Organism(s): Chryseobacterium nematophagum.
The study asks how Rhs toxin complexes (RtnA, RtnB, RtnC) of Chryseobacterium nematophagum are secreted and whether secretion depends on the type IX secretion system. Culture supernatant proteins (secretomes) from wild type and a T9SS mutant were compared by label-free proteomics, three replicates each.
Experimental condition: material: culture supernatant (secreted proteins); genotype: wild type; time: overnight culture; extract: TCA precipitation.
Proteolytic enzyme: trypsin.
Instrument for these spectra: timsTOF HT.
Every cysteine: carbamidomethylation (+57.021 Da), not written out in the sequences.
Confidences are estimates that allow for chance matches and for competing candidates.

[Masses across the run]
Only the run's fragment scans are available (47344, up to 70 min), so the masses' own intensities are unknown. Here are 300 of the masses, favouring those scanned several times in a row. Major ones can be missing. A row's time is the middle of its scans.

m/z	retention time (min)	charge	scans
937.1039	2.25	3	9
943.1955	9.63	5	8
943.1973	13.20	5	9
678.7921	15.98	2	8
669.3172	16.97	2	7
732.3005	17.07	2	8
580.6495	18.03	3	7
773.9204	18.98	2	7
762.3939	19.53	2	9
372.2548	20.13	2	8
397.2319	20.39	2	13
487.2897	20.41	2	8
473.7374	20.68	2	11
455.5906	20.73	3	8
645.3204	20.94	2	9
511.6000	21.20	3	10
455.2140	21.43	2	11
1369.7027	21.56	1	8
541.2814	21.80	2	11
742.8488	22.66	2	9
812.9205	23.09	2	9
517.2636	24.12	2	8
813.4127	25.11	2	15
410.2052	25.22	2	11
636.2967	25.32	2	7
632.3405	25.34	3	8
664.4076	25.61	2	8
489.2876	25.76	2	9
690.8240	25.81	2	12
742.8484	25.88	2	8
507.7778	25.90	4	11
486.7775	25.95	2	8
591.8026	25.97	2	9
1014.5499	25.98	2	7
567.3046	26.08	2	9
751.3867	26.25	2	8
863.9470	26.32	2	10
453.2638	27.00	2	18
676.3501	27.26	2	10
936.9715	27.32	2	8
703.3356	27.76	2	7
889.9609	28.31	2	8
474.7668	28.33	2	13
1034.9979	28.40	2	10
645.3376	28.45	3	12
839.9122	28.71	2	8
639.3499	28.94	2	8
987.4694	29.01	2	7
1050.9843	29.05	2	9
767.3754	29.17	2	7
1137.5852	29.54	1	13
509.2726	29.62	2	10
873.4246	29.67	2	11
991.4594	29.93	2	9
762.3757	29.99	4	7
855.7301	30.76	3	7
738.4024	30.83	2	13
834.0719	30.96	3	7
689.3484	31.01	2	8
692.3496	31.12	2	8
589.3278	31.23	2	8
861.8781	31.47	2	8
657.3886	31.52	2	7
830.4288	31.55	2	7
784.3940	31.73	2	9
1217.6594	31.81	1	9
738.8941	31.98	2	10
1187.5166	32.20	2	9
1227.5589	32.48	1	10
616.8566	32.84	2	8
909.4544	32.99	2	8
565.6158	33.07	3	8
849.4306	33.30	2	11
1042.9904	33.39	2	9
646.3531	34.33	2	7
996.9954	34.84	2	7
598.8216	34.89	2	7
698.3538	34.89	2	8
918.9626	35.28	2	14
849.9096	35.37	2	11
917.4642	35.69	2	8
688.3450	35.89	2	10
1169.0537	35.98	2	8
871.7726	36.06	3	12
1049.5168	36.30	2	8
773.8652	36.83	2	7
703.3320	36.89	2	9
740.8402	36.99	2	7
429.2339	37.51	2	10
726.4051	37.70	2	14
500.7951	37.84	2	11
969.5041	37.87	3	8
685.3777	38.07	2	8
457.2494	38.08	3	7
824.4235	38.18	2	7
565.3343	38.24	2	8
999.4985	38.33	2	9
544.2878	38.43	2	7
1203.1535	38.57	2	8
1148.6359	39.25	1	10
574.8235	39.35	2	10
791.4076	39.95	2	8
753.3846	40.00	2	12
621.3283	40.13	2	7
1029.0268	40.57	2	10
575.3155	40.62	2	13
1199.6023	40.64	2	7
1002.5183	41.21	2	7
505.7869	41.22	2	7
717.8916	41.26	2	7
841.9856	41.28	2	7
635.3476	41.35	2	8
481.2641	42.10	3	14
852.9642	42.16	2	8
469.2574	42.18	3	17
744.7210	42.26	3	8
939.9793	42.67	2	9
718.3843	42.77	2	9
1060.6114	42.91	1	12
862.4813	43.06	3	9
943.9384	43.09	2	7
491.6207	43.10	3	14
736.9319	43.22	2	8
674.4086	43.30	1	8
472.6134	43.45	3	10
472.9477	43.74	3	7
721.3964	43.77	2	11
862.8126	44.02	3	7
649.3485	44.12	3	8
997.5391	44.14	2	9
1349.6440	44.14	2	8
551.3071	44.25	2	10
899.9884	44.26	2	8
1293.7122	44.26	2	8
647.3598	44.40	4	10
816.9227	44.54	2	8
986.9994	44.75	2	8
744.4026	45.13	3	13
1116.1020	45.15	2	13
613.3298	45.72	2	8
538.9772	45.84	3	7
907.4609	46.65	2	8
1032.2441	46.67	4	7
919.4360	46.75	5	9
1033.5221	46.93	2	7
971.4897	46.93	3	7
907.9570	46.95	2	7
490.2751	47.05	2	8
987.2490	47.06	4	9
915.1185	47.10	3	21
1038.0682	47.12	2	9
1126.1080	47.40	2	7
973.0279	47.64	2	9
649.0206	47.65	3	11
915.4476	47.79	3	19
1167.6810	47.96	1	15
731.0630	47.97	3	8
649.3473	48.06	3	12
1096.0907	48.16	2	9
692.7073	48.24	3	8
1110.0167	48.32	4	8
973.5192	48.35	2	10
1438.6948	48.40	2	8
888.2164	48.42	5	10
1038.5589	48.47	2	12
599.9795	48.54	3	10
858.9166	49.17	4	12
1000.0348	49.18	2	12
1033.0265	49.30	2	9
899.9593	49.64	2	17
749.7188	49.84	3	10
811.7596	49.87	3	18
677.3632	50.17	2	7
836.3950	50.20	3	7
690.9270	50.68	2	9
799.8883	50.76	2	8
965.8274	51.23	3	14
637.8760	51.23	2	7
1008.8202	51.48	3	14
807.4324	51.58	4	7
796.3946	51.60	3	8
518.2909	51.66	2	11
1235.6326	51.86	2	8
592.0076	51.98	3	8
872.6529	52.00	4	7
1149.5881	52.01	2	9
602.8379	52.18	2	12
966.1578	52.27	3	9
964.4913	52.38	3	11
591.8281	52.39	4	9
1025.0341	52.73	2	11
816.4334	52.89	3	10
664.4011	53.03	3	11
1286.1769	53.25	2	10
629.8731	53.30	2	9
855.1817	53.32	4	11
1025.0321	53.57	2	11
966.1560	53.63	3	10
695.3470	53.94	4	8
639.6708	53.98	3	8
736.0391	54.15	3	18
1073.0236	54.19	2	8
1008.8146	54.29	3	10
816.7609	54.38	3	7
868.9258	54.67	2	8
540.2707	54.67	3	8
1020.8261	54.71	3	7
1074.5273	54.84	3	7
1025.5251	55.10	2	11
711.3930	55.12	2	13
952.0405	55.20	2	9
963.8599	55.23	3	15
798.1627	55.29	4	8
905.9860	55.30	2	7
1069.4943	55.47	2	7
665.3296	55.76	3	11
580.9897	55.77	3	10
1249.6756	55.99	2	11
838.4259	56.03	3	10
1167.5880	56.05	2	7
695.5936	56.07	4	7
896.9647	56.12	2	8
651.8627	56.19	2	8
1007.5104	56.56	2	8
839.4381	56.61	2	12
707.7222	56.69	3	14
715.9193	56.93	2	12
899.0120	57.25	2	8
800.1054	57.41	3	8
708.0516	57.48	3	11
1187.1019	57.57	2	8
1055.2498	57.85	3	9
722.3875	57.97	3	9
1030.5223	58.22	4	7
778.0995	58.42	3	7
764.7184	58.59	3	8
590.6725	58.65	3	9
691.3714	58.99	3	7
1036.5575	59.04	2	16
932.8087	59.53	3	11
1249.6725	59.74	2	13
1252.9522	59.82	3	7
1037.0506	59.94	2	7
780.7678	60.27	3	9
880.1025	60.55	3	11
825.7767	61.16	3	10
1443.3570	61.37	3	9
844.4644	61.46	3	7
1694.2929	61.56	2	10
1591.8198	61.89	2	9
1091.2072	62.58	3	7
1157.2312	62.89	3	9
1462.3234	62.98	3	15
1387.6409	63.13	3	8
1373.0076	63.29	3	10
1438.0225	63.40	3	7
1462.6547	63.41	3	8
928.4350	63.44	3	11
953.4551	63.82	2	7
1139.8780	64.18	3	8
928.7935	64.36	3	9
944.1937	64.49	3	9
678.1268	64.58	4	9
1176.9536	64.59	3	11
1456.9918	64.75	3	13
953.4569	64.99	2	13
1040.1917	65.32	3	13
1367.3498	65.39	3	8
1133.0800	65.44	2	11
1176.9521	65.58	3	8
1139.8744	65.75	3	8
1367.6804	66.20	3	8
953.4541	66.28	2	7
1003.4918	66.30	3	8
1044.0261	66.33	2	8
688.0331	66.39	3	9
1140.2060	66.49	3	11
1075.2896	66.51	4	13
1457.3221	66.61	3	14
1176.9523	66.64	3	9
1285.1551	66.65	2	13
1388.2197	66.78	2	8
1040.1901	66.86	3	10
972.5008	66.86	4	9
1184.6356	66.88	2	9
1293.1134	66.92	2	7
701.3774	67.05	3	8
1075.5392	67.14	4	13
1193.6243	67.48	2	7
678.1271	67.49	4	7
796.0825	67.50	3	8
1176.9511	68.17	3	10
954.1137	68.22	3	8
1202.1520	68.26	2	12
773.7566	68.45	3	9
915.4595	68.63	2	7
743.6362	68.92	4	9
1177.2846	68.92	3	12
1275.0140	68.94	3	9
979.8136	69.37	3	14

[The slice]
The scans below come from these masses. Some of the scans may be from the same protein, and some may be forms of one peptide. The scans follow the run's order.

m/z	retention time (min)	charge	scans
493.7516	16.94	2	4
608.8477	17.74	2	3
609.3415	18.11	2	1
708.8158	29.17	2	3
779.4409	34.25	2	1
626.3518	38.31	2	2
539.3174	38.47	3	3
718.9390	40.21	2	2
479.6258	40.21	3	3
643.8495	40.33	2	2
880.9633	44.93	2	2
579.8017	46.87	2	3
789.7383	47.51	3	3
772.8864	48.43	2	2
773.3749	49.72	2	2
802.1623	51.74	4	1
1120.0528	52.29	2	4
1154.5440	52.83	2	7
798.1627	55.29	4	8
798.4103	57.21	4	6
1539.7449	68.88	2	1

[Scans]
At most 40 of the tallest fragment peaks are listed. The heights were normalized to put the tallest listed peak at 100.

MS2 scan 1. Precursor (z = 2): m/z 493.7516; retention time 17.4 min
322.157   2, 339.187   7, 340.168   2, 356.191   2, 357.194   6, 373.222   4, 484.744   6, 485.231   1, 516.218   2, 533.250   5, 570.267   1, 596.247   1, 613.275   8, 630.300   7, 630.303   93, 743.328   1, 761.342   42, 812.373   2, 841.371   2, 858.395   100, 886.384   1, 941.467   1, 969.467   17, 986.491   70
Assignment: KPMPCPTR - firm
Matched peaks:
339.187: b3-H2O+
340.168: b3-NH3+
356.191: y3-NH3+
357.194: b3+
373.222: y3+
484.744: parent-H2O++
485.231: parent-NH3++
516.218: y4-NH3+
533.250: y4+
613.275: y5-NH3+
630.303: y5+
743.328: y6-H2O+
761.342: y6+
812.373: b7+
841.371: y7-NH3+
858.395: y7+
986.491: parent+

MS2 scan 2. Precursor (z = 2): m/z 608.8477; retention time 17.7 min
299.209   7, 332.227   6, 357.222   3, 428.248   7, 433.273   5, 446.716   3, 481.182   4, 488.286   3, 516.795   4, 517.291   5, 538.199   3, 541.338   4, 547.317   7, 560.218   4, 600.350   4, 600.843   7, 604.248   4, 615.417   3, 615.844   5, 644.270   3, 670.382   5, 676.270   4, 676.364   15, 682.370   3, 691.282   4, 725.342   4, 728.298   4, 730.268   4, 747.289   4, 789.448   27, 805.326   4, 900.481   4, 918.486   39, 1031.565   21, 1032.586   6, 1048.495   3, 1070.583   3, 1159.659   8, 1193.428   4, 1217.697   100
Assignment: GKIEIENTGKK - firm
Matched peaks:
299.209: b3+
332.227: y3+
428.248: b4+
433.273: y4+
541.338: b5+
547.317: y5+
670.382: b6+
676.364: y6+
789.448: y7+
900.481: y8-H2O+
918.486: y8+
1031.565: y9+
1070.583: b10+
1159.659: y10+

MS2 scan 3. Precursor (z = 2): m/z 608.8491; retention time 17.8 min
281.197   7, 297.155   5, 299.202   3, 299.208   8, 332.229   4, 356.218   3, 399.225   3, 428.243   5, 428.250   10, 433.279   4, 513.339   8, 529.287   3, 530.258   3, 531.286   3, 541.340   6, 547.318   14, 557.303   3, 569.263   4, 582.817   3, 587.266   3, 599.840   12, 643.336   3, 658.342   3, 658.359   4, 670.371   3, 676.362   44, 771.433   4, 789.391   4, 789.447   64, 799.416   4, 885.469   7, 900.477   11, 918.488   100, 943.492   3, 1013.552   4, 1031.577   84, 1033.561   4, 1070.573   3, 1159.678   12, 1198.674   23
The same precursor as scan 2 and at about the same time. Recurring here: that scan's y3+, y4+, y5+, y6+, y7+, y8+, y9+ and y10+.
Assignment: GKIEIENTGKK - firm
Matched peaks:
281.197: b3-H2O+
299.208: b3+
332.229: y3+
356.218: internal IEI
428.250: b4+
433.279: y4+
513.339: a5+
541.340: b5+
547.318: y5+
599.840: parent-H2O++
658.359: y6-H2O+
670.371: b6+
676.362: y6+
771.433: y7-H2O+
789.447: y7+
885.469: b8+
900.477: y8-H2O+
918.488: y8+
1013.552: y9-H2O+
1031.577: y9+
1070.573: b10+
1159.678: y10+

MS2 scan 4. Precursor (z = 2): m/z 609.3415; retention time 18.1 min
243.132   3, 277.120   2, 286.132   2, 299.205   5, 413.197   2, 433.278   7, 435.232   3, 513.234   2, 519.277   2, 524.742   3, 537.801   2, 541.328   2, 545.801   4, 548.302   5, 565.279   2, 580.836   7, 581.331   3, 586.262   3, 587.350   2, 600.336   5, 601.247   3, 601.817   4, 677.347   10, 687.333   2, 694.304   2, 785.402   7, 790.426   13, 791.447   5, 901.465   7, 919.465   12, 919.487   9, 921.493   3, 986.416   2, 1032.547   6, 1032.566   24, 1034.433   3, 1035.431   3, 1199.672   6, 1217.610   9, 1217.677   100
Compared with scan 3, the neutral mass is about 0.98 Da heavier. The peaks in common include that scan's b3+, b5+ and y4+. Shifted by that mass: that scan's y5+ to 548.302, y6+ to 677.347, y7+ to 790.426, y8+ to 919.465, y9+ to 1032.566.
Assignment: GKIEIEN[+0.9840]TGKK - firm
Matched peaks:
299.205: b3+
433.278: y4+
541.328: b5+
548.302: y5+
580.836: y10++
600.336: parent-H2O++
677.347: y6+
785.402: b7+
790.426: y7+
901.465: y8-H2O+
919.465: y8+
1032.566: y9+
1217.677: parent+

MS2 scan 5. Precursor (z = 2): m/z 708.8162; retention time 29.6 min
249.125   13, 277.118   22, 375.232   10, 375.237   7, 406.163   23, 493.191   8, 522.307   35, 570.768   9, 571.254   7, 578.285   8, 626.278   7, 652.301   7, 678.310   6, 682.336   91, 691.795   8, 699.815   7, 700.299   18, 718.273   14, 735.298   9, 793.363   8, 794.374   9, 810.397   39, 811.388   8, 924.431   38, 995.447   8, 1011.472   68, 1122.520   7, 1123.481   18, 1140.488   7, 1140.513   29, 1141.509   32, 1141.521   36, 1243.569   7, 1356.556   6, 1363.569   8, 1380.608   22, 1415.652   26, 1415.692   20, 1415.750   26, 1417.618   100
Assignment: FEESNQCFTVR - firm
Matched peaks:
249.125: a2+
277.118: b2+
375.237: y3+
406.163: b3+
493.191: b4+
522.307: y4+
570.768: y9++
626.278: y10-H2O++
682.336: y5+
699.815: parent-H2O++
700.299: parent-NH3++
718.273: b6-NH3+
735.298: b6+
793.363: y6-NH3+
810.397: y6+
924.431: y7+
1011.472: y8+
1123.481: y9-NH3+
1140.513: y9+
1141.509: y9+ M+1
1141.521: y9+ M+1

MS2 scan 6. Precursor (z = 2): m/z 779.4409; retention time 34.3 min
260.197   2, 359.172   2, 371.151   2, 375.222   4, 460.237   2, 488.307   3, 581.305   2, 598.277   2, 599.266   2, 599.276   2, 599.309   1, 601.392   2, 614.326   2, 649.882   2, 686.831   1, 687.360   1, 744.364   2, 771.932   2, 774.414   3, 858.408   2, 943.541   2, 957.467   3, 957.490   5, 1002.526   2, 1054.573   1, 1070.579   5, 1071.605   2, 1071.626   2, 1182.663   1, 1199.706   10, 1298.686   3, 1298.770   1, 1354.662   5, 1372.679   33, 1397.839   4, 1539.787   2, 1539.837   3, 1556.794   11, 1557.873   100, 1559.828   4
Assignment: CVVKQENVILDIK - firm
Matched peaks:
260.197: y2+
359.172: b3+
375.222: y3+
488.307: y4+
601.392: y5+
649.882: y11++
744.364: b6+
858.408: b7+
943.541: y8+
957.490: b8+
1054.573: y9-NH3+
1070.579: b9+
1071.605: y9+
1182.663: y10-NH3+
1199.706: y10+
1298.686: b11+
1298.770: y11+
1397.839: y12+
1557.873: parent+

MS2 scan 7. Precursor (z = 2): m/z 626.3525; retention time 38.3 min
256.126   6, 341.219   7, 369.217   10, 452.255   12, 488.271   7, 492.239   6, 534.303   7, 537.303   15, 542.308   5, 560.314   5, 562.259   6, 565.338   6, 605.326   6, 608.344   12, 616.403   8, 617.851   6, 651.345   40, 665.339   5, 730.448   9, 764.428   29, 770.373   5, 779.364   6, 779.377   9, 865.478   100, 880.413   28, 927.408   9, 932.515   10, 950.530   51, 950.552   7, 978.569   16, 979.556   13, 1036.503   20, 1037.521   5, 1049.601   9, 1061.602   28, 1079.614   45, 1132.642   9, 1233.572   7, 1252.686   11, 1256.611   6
Assignment: TATLTLNYLNK - firm
Matched peaks:
256.126: b3-H2O+
369.217: b4-H2O+
488.271: b5+
537.303: y4+
651.345: y5+
764.428: y6+
865.478: y7+
978.569: y8+
1061.602: y9-H2O+
1079.614: y9+
1132.642: y10-H2O+

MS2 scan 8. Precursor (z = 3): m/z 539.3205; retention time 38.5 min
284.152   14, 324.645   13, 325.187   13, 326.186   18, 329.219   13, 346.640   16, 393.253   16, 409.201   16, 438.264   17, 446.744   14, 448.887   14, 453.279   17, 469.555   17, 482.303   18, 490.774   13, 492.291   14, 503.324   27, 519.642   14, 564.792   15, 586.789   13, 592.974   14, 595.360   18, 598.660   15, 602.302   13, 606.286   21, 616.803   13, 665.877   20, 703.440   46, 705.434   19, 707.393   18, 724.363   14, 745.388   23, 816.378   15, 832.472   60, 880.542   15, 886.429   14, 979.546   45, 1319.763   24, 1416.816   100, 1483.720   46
Assignment: AKPNLIFESIKIDK - good
Matched peaks:
325.187: internal PNL
329.219: internal SIK
503.324: y4+
703.440: y6+
832.472: y7+
979.546: y8+
1319.763: y11+
1416.816: y12+

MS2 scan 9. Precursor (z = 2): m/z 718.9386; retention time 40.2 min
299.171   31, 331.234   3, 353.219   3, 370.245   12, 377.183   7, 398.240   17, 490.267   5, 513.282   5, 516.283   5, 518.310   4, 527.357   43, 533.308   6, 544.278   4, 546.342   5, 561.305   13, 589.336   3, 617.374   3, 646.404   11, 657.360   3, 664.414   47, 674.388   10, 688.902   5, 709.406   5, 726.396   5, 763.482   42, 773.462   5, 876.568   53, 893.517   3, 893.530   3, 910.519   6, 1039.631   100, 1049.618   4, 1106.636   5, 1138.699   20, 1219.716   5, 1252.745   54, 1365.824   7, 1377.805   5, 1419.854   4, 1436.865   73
Assignment: AINVYLVHPVIAK - firm
Matched peaks:
299.171: b3+
331.234: y3+
370.245: a4+
377.183: internal NVY
398.240: b4+
490.267: internal INVY
513.282: internal YLVH
527.357: y5+
533.308: a5+
544.278: b5-NH3+
561.305: b5+
657.360: b6-NH3+
664.414: y6+
674.388: b6+
763.482: y7+
773.462: b7+
876.568: y8+
910.519: b8+
1039.631: y9+
1106.636: b10+
1138.699: y10+
1219.716: b11+
1252.745: y11+
1365.824: y12+
1436.865: parent+

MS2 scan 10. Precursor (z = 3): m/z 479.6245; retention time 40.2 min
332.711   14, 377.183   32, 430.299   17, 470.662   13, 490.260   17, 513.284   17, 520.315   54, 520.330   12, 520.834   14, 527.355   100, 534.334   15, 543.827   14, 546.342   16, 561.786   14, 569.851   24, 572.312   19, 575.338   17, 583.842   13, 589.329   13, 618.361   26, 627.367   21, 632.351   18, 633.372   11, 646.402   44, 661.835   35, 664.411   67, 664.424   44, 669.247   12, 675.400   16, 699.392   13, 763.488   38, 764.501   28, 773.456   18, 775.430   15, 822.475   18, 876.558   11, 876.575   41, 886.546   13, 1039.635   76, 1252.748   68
The same neutral mass as scan 9, at another charge and at about the same time. The peaks in common include scan 9's b7+, y5+, y6+, y7+, y8+, y9+ and y11+.
Assignment: AINVYLVHPVIAK - firm
Matched peaks:
332.711: y6++
377.183: internal NVY
430.299: y4+
513.284: internal YLVH
520.315: y9++
527.355: y5+
569.851: y10++
618.361: y11-NH3++
664.411: y6+
763.488: y7+
773.456: b7+
876.575: y8+
1039.635: y9+
1252.748: y11+

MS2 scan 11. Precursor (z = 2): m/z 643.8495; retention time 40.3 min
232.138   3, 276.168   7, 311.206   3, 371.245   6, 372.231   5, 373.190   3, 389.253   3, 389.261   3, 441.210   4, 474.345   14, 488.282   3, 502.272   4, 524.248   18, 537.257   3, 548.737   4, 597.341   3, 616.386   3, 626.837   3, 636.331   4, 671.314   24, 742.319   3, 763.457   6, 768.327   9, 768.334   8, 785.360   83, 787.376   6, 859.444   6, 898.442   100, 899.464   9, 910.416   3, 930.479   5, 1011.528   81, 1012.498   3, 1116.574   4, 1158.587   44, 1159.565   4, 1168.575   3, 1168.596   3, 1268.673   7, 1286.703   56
Assignment: KFIINFYEGR - firm
Matched peaks:
232.138: y2+
276.168: b2+
371.245: b3-H2O+
372.231: b3-NH3+
389.253: b3+
441.210: y7-NH3++
524.248: y4+
616.386: b5+
671.314: y5+
763.457: b6+
768.334: y6-NH3+
785.360: y6+
898.442: y7+
1011.528: y8+
1158.587: y9+

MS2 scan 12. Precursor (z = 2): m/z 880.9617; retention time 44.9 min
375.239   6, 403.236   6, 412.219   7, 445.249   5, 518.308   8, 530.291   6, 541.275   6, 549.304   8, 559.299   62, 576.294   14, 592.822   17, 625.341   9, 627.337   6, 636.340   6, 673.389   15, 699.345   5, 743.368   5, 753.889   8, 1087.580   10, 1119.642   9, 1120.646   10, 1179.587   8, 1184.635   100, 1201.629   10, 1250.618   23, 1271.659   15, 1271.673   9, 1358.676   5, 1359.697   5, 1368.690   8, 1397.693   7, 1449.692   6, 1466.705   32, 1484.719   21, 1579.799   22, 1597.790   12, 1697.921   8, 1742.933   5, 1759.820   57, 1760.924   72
Assignment: VGVFSSPPM[+15.9949]GLLPQTSK - good
Matched peaks:
375.239: a4+
403.236: b4+
445.249: y4-H2O+
592.822: y11++
625.341: internal PPM[+15.9949]GLL
627.337: y12-H2O++
636.340: y12++
673.389: y6+
1087.580: y10+
1184.635: y11+
1201.629: b12+
1271.673: y12+
1597.790: b16-NH3+
1760.924: parent+

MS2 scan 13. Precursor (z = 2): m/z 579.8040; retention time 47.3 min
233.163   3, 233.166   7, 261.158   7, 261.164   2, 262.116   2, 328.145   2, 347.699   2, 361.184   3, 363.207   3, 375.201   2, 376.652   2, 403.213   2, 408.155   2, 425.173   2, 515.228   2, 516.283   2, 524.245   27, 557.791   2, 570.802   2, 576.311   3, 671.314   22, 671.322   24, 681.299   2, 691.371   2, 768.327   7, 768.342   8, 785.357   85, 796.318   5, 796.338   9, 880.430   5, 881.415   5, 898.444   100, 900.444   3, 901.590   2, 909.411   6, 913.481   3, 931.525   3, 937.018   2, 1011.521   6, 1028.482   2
Against scan 11, the neutral mass is about 128.09 Da lighter. The peaks in common include that scan's y4+, y5+, y6+, y7+ and y8+. Moved by the same mass: scan 11's b3+ to 261.158 (b2+ here).
Assignment: FIINFYEGR - firm
Matched peaks:
233.166: a2+
261.158: b2+
361.184: y3+
375.201: internal INF
524.245: y4+
570.802: parent-H2O++
671.314: y5+
768.327: y6-NH3+
785.357: y6+
880.430: y7-H2O+
881.415: y7-NH3+
898.444: y7+
1011.521: y8+

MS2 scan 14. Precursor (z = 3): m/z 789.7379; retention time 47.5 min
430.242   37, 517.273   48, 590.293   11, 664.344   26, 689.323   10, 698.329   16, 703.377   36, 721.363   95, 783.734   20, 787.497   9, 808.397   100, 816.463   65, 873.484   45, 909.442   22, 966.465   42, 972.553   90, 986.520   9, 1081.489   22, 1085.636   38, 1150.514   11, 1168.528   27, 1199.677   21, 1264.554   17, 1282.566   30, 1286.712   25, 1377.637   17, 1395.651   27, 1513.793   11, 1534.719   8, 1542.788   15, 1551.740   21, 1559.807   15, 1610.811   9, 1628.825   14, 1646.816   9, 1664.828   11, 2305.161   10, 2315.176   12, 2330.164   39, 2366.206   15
Assignment: KFENALIGVINSDGTSGFSPASR - tentative; or KFENALIGVLNSDGTSGFSPASR - tentative
Matched peaks under the best match:
430.242: y4+
517.273: y5+
590.293: b5+
664.344: y6+
689.323: y14-H2O++
698.329: y14++
703.377: b6+
721.363: y7+
783.734: parent-H2O+++
808.397: y8+
816.463: b7+
873.484: b8+
909.442: y9+
966.465: y10+
972.553: b9+
1081.489: y11+
1085.636: b10+
1150.514: y12-H2O+
1168.528: y12+
1199.677: b11+
1264.554: y13-H2O+
1282.566: y13+
1286.712: b12+
1377.637: y14-H2O+
1395.651: y14+
1534.719: y16-NH3+
1542.788: b15-NH3+
1551.740: y16+
1559.807: b15+
1628.825: b16-H2O+
1664.828: y17+

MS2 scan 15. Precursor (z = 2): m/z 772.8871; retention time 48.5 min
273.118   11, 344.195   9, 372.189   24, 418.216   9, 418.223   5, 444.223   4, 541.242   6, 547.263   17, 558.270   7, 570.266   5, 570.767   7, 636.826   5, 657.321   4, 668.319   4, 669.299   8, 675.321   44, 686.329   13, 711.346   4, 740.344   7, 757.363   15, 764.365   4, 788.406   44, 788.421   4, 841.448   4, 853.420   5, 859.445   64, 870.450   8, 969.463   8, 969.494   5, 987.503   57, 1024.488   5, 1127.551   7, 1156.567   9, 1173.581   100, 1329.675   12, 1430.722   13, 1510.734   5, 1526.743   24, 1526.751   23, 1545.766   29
Assignment: NTGVWQALQEGWR - firm
Matched peaks:
273.118: b3+
344.195: a4+
372.189: b4+
418.223: y3+
444.223: internal TGVW
541.242: b5-NH3+
547.263: y4+
558.270: b5+
636.826: y10++
668.319: b6-H2O+
669.299: b6-NH3+
675.321: y5+
686.329: b6+
740.344: b7-NH3+
757.363: b7+
764.365: parent-NH3++
788.406: y6+
853.420: b8-NH3+
859.445: y7+
870.450: b8+
969.494: y8-H2O+
987.503: y8+
1127.551: b10+
1156.567: y9-NH3+
1173.581: y9+
1329.675: y11+
1430.722: y12+

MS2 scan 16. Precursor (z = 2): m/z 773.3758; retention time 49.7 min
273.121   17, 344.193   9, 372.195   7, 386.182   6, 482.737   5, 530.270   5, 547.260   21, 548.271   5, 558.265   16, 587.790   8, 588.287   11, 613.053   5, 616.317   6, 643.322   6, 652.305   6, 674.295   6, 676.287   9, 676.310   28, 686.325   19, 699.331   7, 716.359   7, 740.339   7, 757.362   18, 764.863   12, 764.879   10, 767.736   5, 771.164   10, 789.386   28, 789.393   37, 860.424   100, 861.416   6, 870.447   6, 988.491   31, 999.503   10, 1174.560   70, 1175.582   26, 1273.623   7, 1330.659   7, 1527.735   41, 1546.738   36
Compared with scan 15, this peptide measures about 0.98 Da heavier. Recurring here: that scan's b3+, b4+, b5+, b6+, b7+, b8+ and y4+. Shifted by that mass: scan 15's y5+ to 676.310, y6+ to 789.386, y7+ to 860.424, y8+ to 988.491, y9+ to 1174.560.
Assignment: NTGVWQALQ[+0.9840]EGWR - firm
Matched peaks:
273.121: b3+
344.193: a4+
372.195: b4+
386.182: internal WQA
530.270: a5+
547.260: y4+
558.265: b5+
587.790: y9++
588.287: y9++ M+1
676.310: y5+
686.325: b6+
716.359: y12++
740.339: b7-NH3+
757.362: b7+
764.863: parent-NH3++
789.386: y6+
860.424: y7+
870.447: b8+
988.491: y8+
999.503: b9+
1174.560: y9+
1273.623: y10+
1330.659: y11+

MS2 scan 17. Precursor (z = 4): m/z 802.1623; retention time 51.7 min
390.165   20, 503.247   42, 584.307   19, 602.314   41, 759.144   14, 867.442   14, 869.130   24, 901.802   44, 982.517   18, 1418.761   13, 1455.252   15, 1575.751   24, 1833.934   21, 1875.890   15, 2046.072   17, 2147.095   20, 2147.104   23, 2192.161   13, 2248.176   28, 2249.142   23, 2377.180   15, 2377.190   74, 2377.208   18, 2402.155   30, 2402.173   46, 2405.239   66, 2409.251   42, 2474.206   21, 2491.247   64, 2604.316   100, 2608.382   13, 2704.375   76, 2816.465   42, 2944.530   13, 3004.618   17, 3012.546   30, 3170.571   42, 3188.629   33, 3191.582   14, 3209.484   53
Assignment: SSSQIVLNETTNVVEVFIDKKPM[+15.9949]PCPTR - good
Matched peaks:
390.165: b4+
503.247: b5+
584.307: b6-H2O+
602.314: b6+
867.442: y14++
901.802: y23+++
2046.072: y17+
2147.095: y18+
2248.176: y19+
2377.190: y20+
2474.206: y21-NH3+
2491.247: y21+
2604.316: y22+
2816.465: y24+
2944.530: y25+

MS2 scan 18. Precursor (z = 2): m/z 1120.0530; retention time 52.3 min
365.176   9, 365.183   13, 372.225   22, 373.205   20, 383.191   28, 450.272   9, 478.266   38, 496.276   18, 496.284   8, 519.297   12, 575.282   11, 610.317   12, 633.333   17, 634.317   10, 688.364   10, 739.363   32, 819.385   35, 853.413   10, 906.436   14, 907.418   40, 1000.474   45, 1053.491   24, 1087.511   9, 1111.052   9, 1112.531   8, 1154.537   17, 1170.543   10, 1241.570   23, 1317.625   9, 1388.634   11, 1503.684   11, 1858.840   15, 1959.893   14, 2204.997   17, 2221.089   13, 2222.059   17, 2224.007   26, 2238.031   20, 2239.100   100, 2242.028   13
Assignment: FENALIGVINSDGTSGFSPASR - speculative; or FENALIGVLNSDGTSGFSPASR - speculative
Matched peaks under the best match:
575.282: b5+
688.364: b6+
739.363: y15-NH3++
1111.052: parent-H2O++
2239.100: parent+

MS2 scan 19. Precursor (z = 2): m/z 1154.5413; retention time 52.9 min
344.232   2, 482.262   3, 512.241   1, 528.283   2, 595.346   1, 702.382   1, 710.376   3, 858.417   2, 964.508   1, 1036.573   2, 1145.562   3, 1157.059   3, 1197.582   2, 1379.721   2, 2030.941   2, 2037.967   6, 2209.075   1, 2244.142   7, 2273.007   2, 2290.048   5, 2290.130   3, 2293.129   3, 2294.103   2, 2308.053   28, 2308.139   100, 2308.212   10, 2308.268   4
Assignment: NYTQDFCSNAALNVDLTSFK - good
Matched peaks:
482.262: y4+
595.346: y5+
710.376: y6+
1036.573: y9+
1379.721: y13+
2030.941: y18+
2308.053: parent+

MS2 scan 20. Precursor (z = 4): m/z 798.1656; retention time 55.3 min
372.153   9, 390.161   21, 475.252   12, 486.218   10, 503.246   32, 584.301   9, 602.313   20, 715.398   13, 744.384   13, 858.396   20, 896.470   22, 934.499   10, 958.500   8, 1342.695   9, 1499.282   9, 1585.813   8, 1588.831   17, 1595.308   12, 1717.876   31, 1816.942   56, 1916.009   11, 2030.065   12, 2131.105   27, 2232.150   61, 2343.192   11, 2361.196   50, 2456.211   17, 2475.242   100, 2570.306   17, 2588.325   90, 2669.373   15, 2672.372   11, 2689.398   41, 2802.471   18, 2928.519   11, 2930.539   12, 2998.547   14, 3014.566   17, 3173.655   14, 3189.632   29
Relative to scan 17, this peptide measures about 15.99 Da lighter. Shared peaks include that scan's b4+, b5+ and b6+. Moved by the same mass: that scan's y17+ to 2030.065, y18+ to 2131.105, y19+ to 2232.150, y20+ to 2361.196, y21+ to 2475.242.
Assignment: SSSQIVLNETTNVVEVFIDKKPMPCPTR - firm
Matched peaks:
372.153: b4-H2O+
390.161: b4+
475.252: a5+
486.218: b5-NH3+
503.246: b5+
584.301: b6-H2O+
602.313: b6+
715.398: b7+
858.396: y7+
896.470: y23+++
1342.695: y11+
1588.831: y13+
1595.308: parent++
1717.876: y14+
1816.942: y15+
1916.009: y16+
2030.065: y17+
2131.105: y18+
2232.150: y19+
2343.192: y20-H2O+
2361.196: y20+
2475.242: y21+
2570.306: y22-H2O+
2588.325: y22+
2669.373: y23-H2O+
2928.519: y25+
3189.632: parent+

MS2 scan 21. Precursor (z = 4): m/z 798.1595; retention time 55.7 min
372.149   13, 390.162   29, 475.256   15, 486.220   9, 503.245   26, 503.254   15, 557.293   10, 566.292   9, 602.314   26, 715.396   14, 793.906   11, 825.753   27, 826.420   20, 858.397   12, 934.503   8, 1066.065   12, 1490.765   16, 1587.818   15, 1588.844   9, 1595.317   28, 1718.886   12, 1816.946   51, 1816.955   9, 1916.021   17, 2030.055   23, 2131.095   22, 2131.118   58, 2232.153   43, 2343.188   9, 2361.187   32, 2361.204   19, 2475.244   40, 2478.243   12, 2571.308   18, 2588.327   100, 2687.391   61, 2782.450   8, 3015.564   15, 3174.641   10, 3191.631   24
Same precursor as scan 20 and at about the same time. The peaks in common include that scan's y15+, y16+, y17+, y18+, y19+, y20+, y21+ and y22+.
Assignment: SSSQIVLNETTNVVEVFIDKKPMPCPTR - good
Matched peaks:
372.149: b4-H2O+
390.162: b4+
475.256: internal VEVF
486.220: b5-NH3+
503.245: b5+
602.314: b6+
715.396: b7+
793.906: parent-NH3++++
825.753: y21+++
858.397: y7+
1066.065: y18++
1588.844: y13+
1595.317: parent++
1816.946: y15+
1916.021: y16+
2030.055: y17+
2131.095: y18+
2232.153: y19+
2343.188: y20-H2O+
2361.187: y20+
2475.244: y21+
2571.308: y22-NH3+
2588.327: y22+
2687.391: y23+
2782.450: y24-H2O+

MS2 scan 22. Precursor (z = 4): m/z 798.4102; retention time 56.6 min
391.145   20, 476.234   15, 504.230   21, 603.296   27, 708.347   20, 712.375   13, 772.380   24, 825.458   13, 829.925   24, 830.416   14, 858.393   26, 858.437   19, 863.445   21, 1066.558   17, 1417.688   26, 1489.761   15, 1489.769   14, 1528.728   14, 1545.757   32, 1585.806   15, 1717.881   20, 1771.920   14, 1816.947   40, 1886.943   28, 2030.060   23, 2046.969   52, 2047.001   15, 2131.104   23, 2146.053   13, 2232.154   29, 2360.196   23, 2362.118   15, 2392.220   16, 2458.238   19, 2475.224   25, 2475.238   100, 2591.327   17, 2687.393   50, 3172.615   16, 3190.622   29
Relative to scan 20, the neutral mass is about 0.98 Da heavier. The peaks in common include that scan's y7+, y14+, y15+, y17+, y18+, y19+ and y21+. Moved by the same mass: scan 20's b4+ to 391.145, b5+ to 504.230, b6+ to 603.296.
Assignment: SSSQ[+0.9840]IVLNETTNVVEVFIDKKPMPCPTR - fair
Matched peaks:
391.145: b4+
476.234: a5+
504.230: b5+
603.296: b6+
858.393: y7+
863.445: y22+++
1489.769: y12+
1717.881: y14+
1816.947: y15+
2030.060: y17+
2131.104: y18+
2232.154: y19+
2475.238: y21+
2687.393: y23+
3190.622: parent+

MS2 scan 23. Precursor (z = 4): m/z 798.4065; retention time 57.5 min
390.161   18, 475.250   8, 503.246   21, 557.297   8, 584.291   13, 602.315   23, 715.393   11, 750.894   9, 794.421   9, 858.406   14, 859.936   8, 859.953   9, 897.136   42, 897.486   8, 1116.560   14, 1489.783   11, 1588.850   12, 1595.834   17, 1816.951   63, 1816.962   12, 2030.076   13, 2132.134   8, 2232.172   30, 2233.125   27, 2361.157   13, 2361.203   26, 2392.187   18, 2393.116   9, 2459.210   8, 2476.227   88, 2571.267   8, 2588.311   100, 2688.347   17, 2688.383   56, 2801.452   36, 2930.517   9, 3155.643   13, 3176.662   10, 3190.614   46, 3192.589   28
Assignment: SSSQIVLN[+0.9840]ETTNVVEVFIDKKPMPCPTR - tentative; or SSSQIVLNETTN[+0.9840]VVEVFIDKKPMPCPTR - speculative; or SSSQIVLNETTNVVEVFIDKKPMPCPTR isolated at M+1 - speculative
Matched peaks under the best match:
390.161: b4+
475.250: a5+
503.246: b5+
602.315: b6+
715.393: b7+
858.406: y7+
1116.560: y19++
1489.783: y12+
1588.850: y13+
1816.951: y15+
2030.076: y17+
2232.172: y19+
2361.203: y20+
2459.210: y21-NH3+
2476.227: y21+
2571.267: y22-H2O+
2688.383: y23+
2801.452: y24+
3190.614: parent+

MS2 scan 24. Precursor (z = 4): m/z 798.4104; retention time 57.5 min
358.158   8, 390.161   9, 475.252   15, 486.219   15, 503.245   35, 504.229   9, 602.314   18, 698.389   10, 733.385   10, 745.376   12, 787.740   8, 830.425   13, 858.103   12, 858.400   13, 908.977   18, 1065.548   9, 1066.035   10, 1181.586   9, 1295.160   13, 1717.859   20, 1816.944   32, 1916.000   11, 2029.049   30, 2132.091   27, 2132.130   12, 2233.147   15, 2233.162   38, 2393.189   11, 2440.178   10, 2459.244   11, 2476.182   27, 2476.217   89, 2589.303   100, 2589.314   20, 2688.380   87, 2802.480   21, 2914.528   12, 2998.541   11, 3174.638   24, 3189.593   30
Against scan 20, the neutral mass is about 0.98 Da heavier. Shared peaks include that scan's b4+, b5+, b6+, y7+, y14+, y15+ and y16+. Moved by the same mass: that scan's y21+ to 2476.217, y22+ to 2589.303.
Assignment: SSSQIVLN[+0.9840]ETTNVVEVFIDKKPMPCPTR - tentative; or SSSQIVLNETTN[+0.9840]VVEVFIDKKPMPCPTR - speculative
Matched peaks under the best match:
358.158: internal LN[+0.9840]E
390.161: b4+
475.252: a5+
486.219: b5-NH3+
503.245: b5+
602.314: b6+
745.376: y12++
787.740: y20+++
830.425: b8+
858.400: y7+
908.977: y15++
1066.035: y18++
1295.160: y22++
1717.859: y14+
1816.944: y15+
1916.000: y16+
2476.217: y21+
2589.303: y22+
2688.380: y23+
2998.541: b27-H2O+

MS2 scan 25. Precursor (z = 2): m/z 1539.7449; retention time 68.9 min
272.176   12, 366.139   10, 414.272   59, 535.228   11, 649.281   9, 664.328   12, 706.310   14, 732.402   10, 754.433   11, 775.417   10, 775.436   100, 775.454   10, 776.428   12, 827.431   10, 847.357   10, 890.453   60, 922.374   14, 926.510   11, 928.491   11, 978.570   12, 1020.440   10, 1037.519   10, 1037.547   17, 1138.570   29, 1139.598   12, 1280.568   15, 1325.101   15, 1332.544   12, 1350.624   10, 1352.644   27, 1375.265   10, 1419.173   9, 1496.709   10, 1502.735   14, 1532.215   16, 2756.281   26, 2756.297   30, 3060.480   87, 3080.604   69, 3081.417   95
Assignment: FNICGNSELTLTDTFNLTFDPTYPVAK - good
Matched peaks:
414.272: y4+
535.228: b4+
706.310: b6+
775.436: y7+
890.453: y8+
922.374: b8+
1037.519: y9+
1138.570: y10+
1350.624: b12+
1352.644: y24++

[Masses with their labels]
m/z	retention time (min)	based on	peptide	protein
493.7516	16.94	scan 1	KPMPCPTR	Gliding motility-associated C-terminal domain-containing protein (A0A3M7L6Z6)
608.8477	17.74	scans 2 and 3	GKIEIENTGKK	DUF3324 domain-containing protein (A0A3M7L871)
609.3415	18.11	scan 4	GKIEIEN[+0.9840]TGKK	DUF3324 domain-containing protein (A0A3M7L871)
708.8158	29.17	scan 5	FEESNQCFTVR	Gliding motility-associated C-terminal domain-containing protein (A0A3M7L6Z6)
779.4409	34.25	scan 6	CVVKQENVILDIK	Gliding motility-associated C-terminal domain-containing protein (A0A3M7L6Z6)
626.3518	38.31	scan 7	TATLTLNYLNK	Gliding motility-associated C-terminal domain-containing protein (A0A3M7L6Z6)
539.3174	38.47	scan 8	AKPNLIFESIKIDK	DUF3324 domain-containing protein (A0A3M7L871)
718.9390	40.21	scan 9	AINVYLVHPVIAK	Gliding motility-associated C-terminal domain-containing protein (A0A3M7L6Z6)
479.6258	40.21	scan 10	AINVYLVHPVIAK	Gliding motility-associated C-terminal domain-containing protein (A0A3M7L6Z6)
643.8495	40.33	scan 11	KFIINFYEGR	Gliding motility-associated C-terminal domain-containing protein (A0A3M7L6Z6)
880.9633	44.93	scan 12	VGVFSSPPM[+15.9949]GLLPQTSK	DUF3324 domain-containing protein (A0A3M7L871)
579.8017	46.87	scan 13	FIINFYEGR	Gliding motility-associated C-terminal domain-containing protein (A0A3M7L6Z6)
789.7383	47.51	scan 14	KFENALIGVINSDGTSGFSPASR (I or L uncertain)	Gliding motility-associated C-terminal domain-containing protein (A0A3M7L6Z6)
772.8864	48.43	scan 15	NTGVWQALQEGWR	Gliding motility-associated C-terminal domain-containing protein (A0A3M7L6Z6)
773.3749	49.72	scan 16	NTGVWQALQ[+0.9840]EGWR	Gliding motility-associated C-terminal domain-containing protein (A0A3M7L6Z6)
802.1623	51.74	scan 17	SSSQIVLNETTNVVEVFIDKKPM[+15.9949]PCPTR	Gliding motility-associated C-terminal domain-containing protein (A0A3M7L6Z6)
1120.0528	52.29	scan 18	FENALIGVINSDGTSGFSPASR (only a guess)	Gliding motility-associated C-terminal domain-containing protein (A0A3M7L6Z6), if the peptide is right
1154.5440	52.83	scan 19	NYTQDFCSNAALNVDLTSFK	Gliding motility-associated C-terminal domain-containing protein (A0A3M7L6Z6)
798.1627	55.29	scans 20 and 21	SSSQIVLNETTNVVEVFIDKKPMPCPTR	Gliding motility-associated C-terminal domain-containing protein (A0A3M7L6Z6)
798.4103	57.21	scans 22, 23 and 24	SSSQ[+0.9840]IVLNETTNVVEVFIDKKPMPCPTR (uncertain)	Gliding motility-associated C-terminal domain-containing protein (A0A3M7L6Z6), if the peptide is right
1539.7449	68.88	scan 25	FNICGNSELTLTDTFNLTFDPTYPVAK	Gliding motility-associated C-terminal domain-containing protein (A0A3M7L6Z6)

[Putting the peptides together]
- Scans 1, 5, 6, 7, 9, 10, 11, 13, 14, 15, 16, 17, 19, 20, 21, 24 and 25: 12 peptides of Gliding motility-associated C-terminal domain-containing protein (D1632_12900, A0A3M7L6Z6). These scans cover residues 178-187, 195-258, 302-348, 404-414, 671-694 and 1302-1314 of its 1400 residues. Scans 18, 22 and 23 may belong here too.
- Scans 2, 3, 4, 8 and 12: 3 peptides of DUF3324 domain-containing protein (D1632_18080, A0A3M7L871). These scans cover residues 42-52, 162-175 and 211-227 of its 266 residues.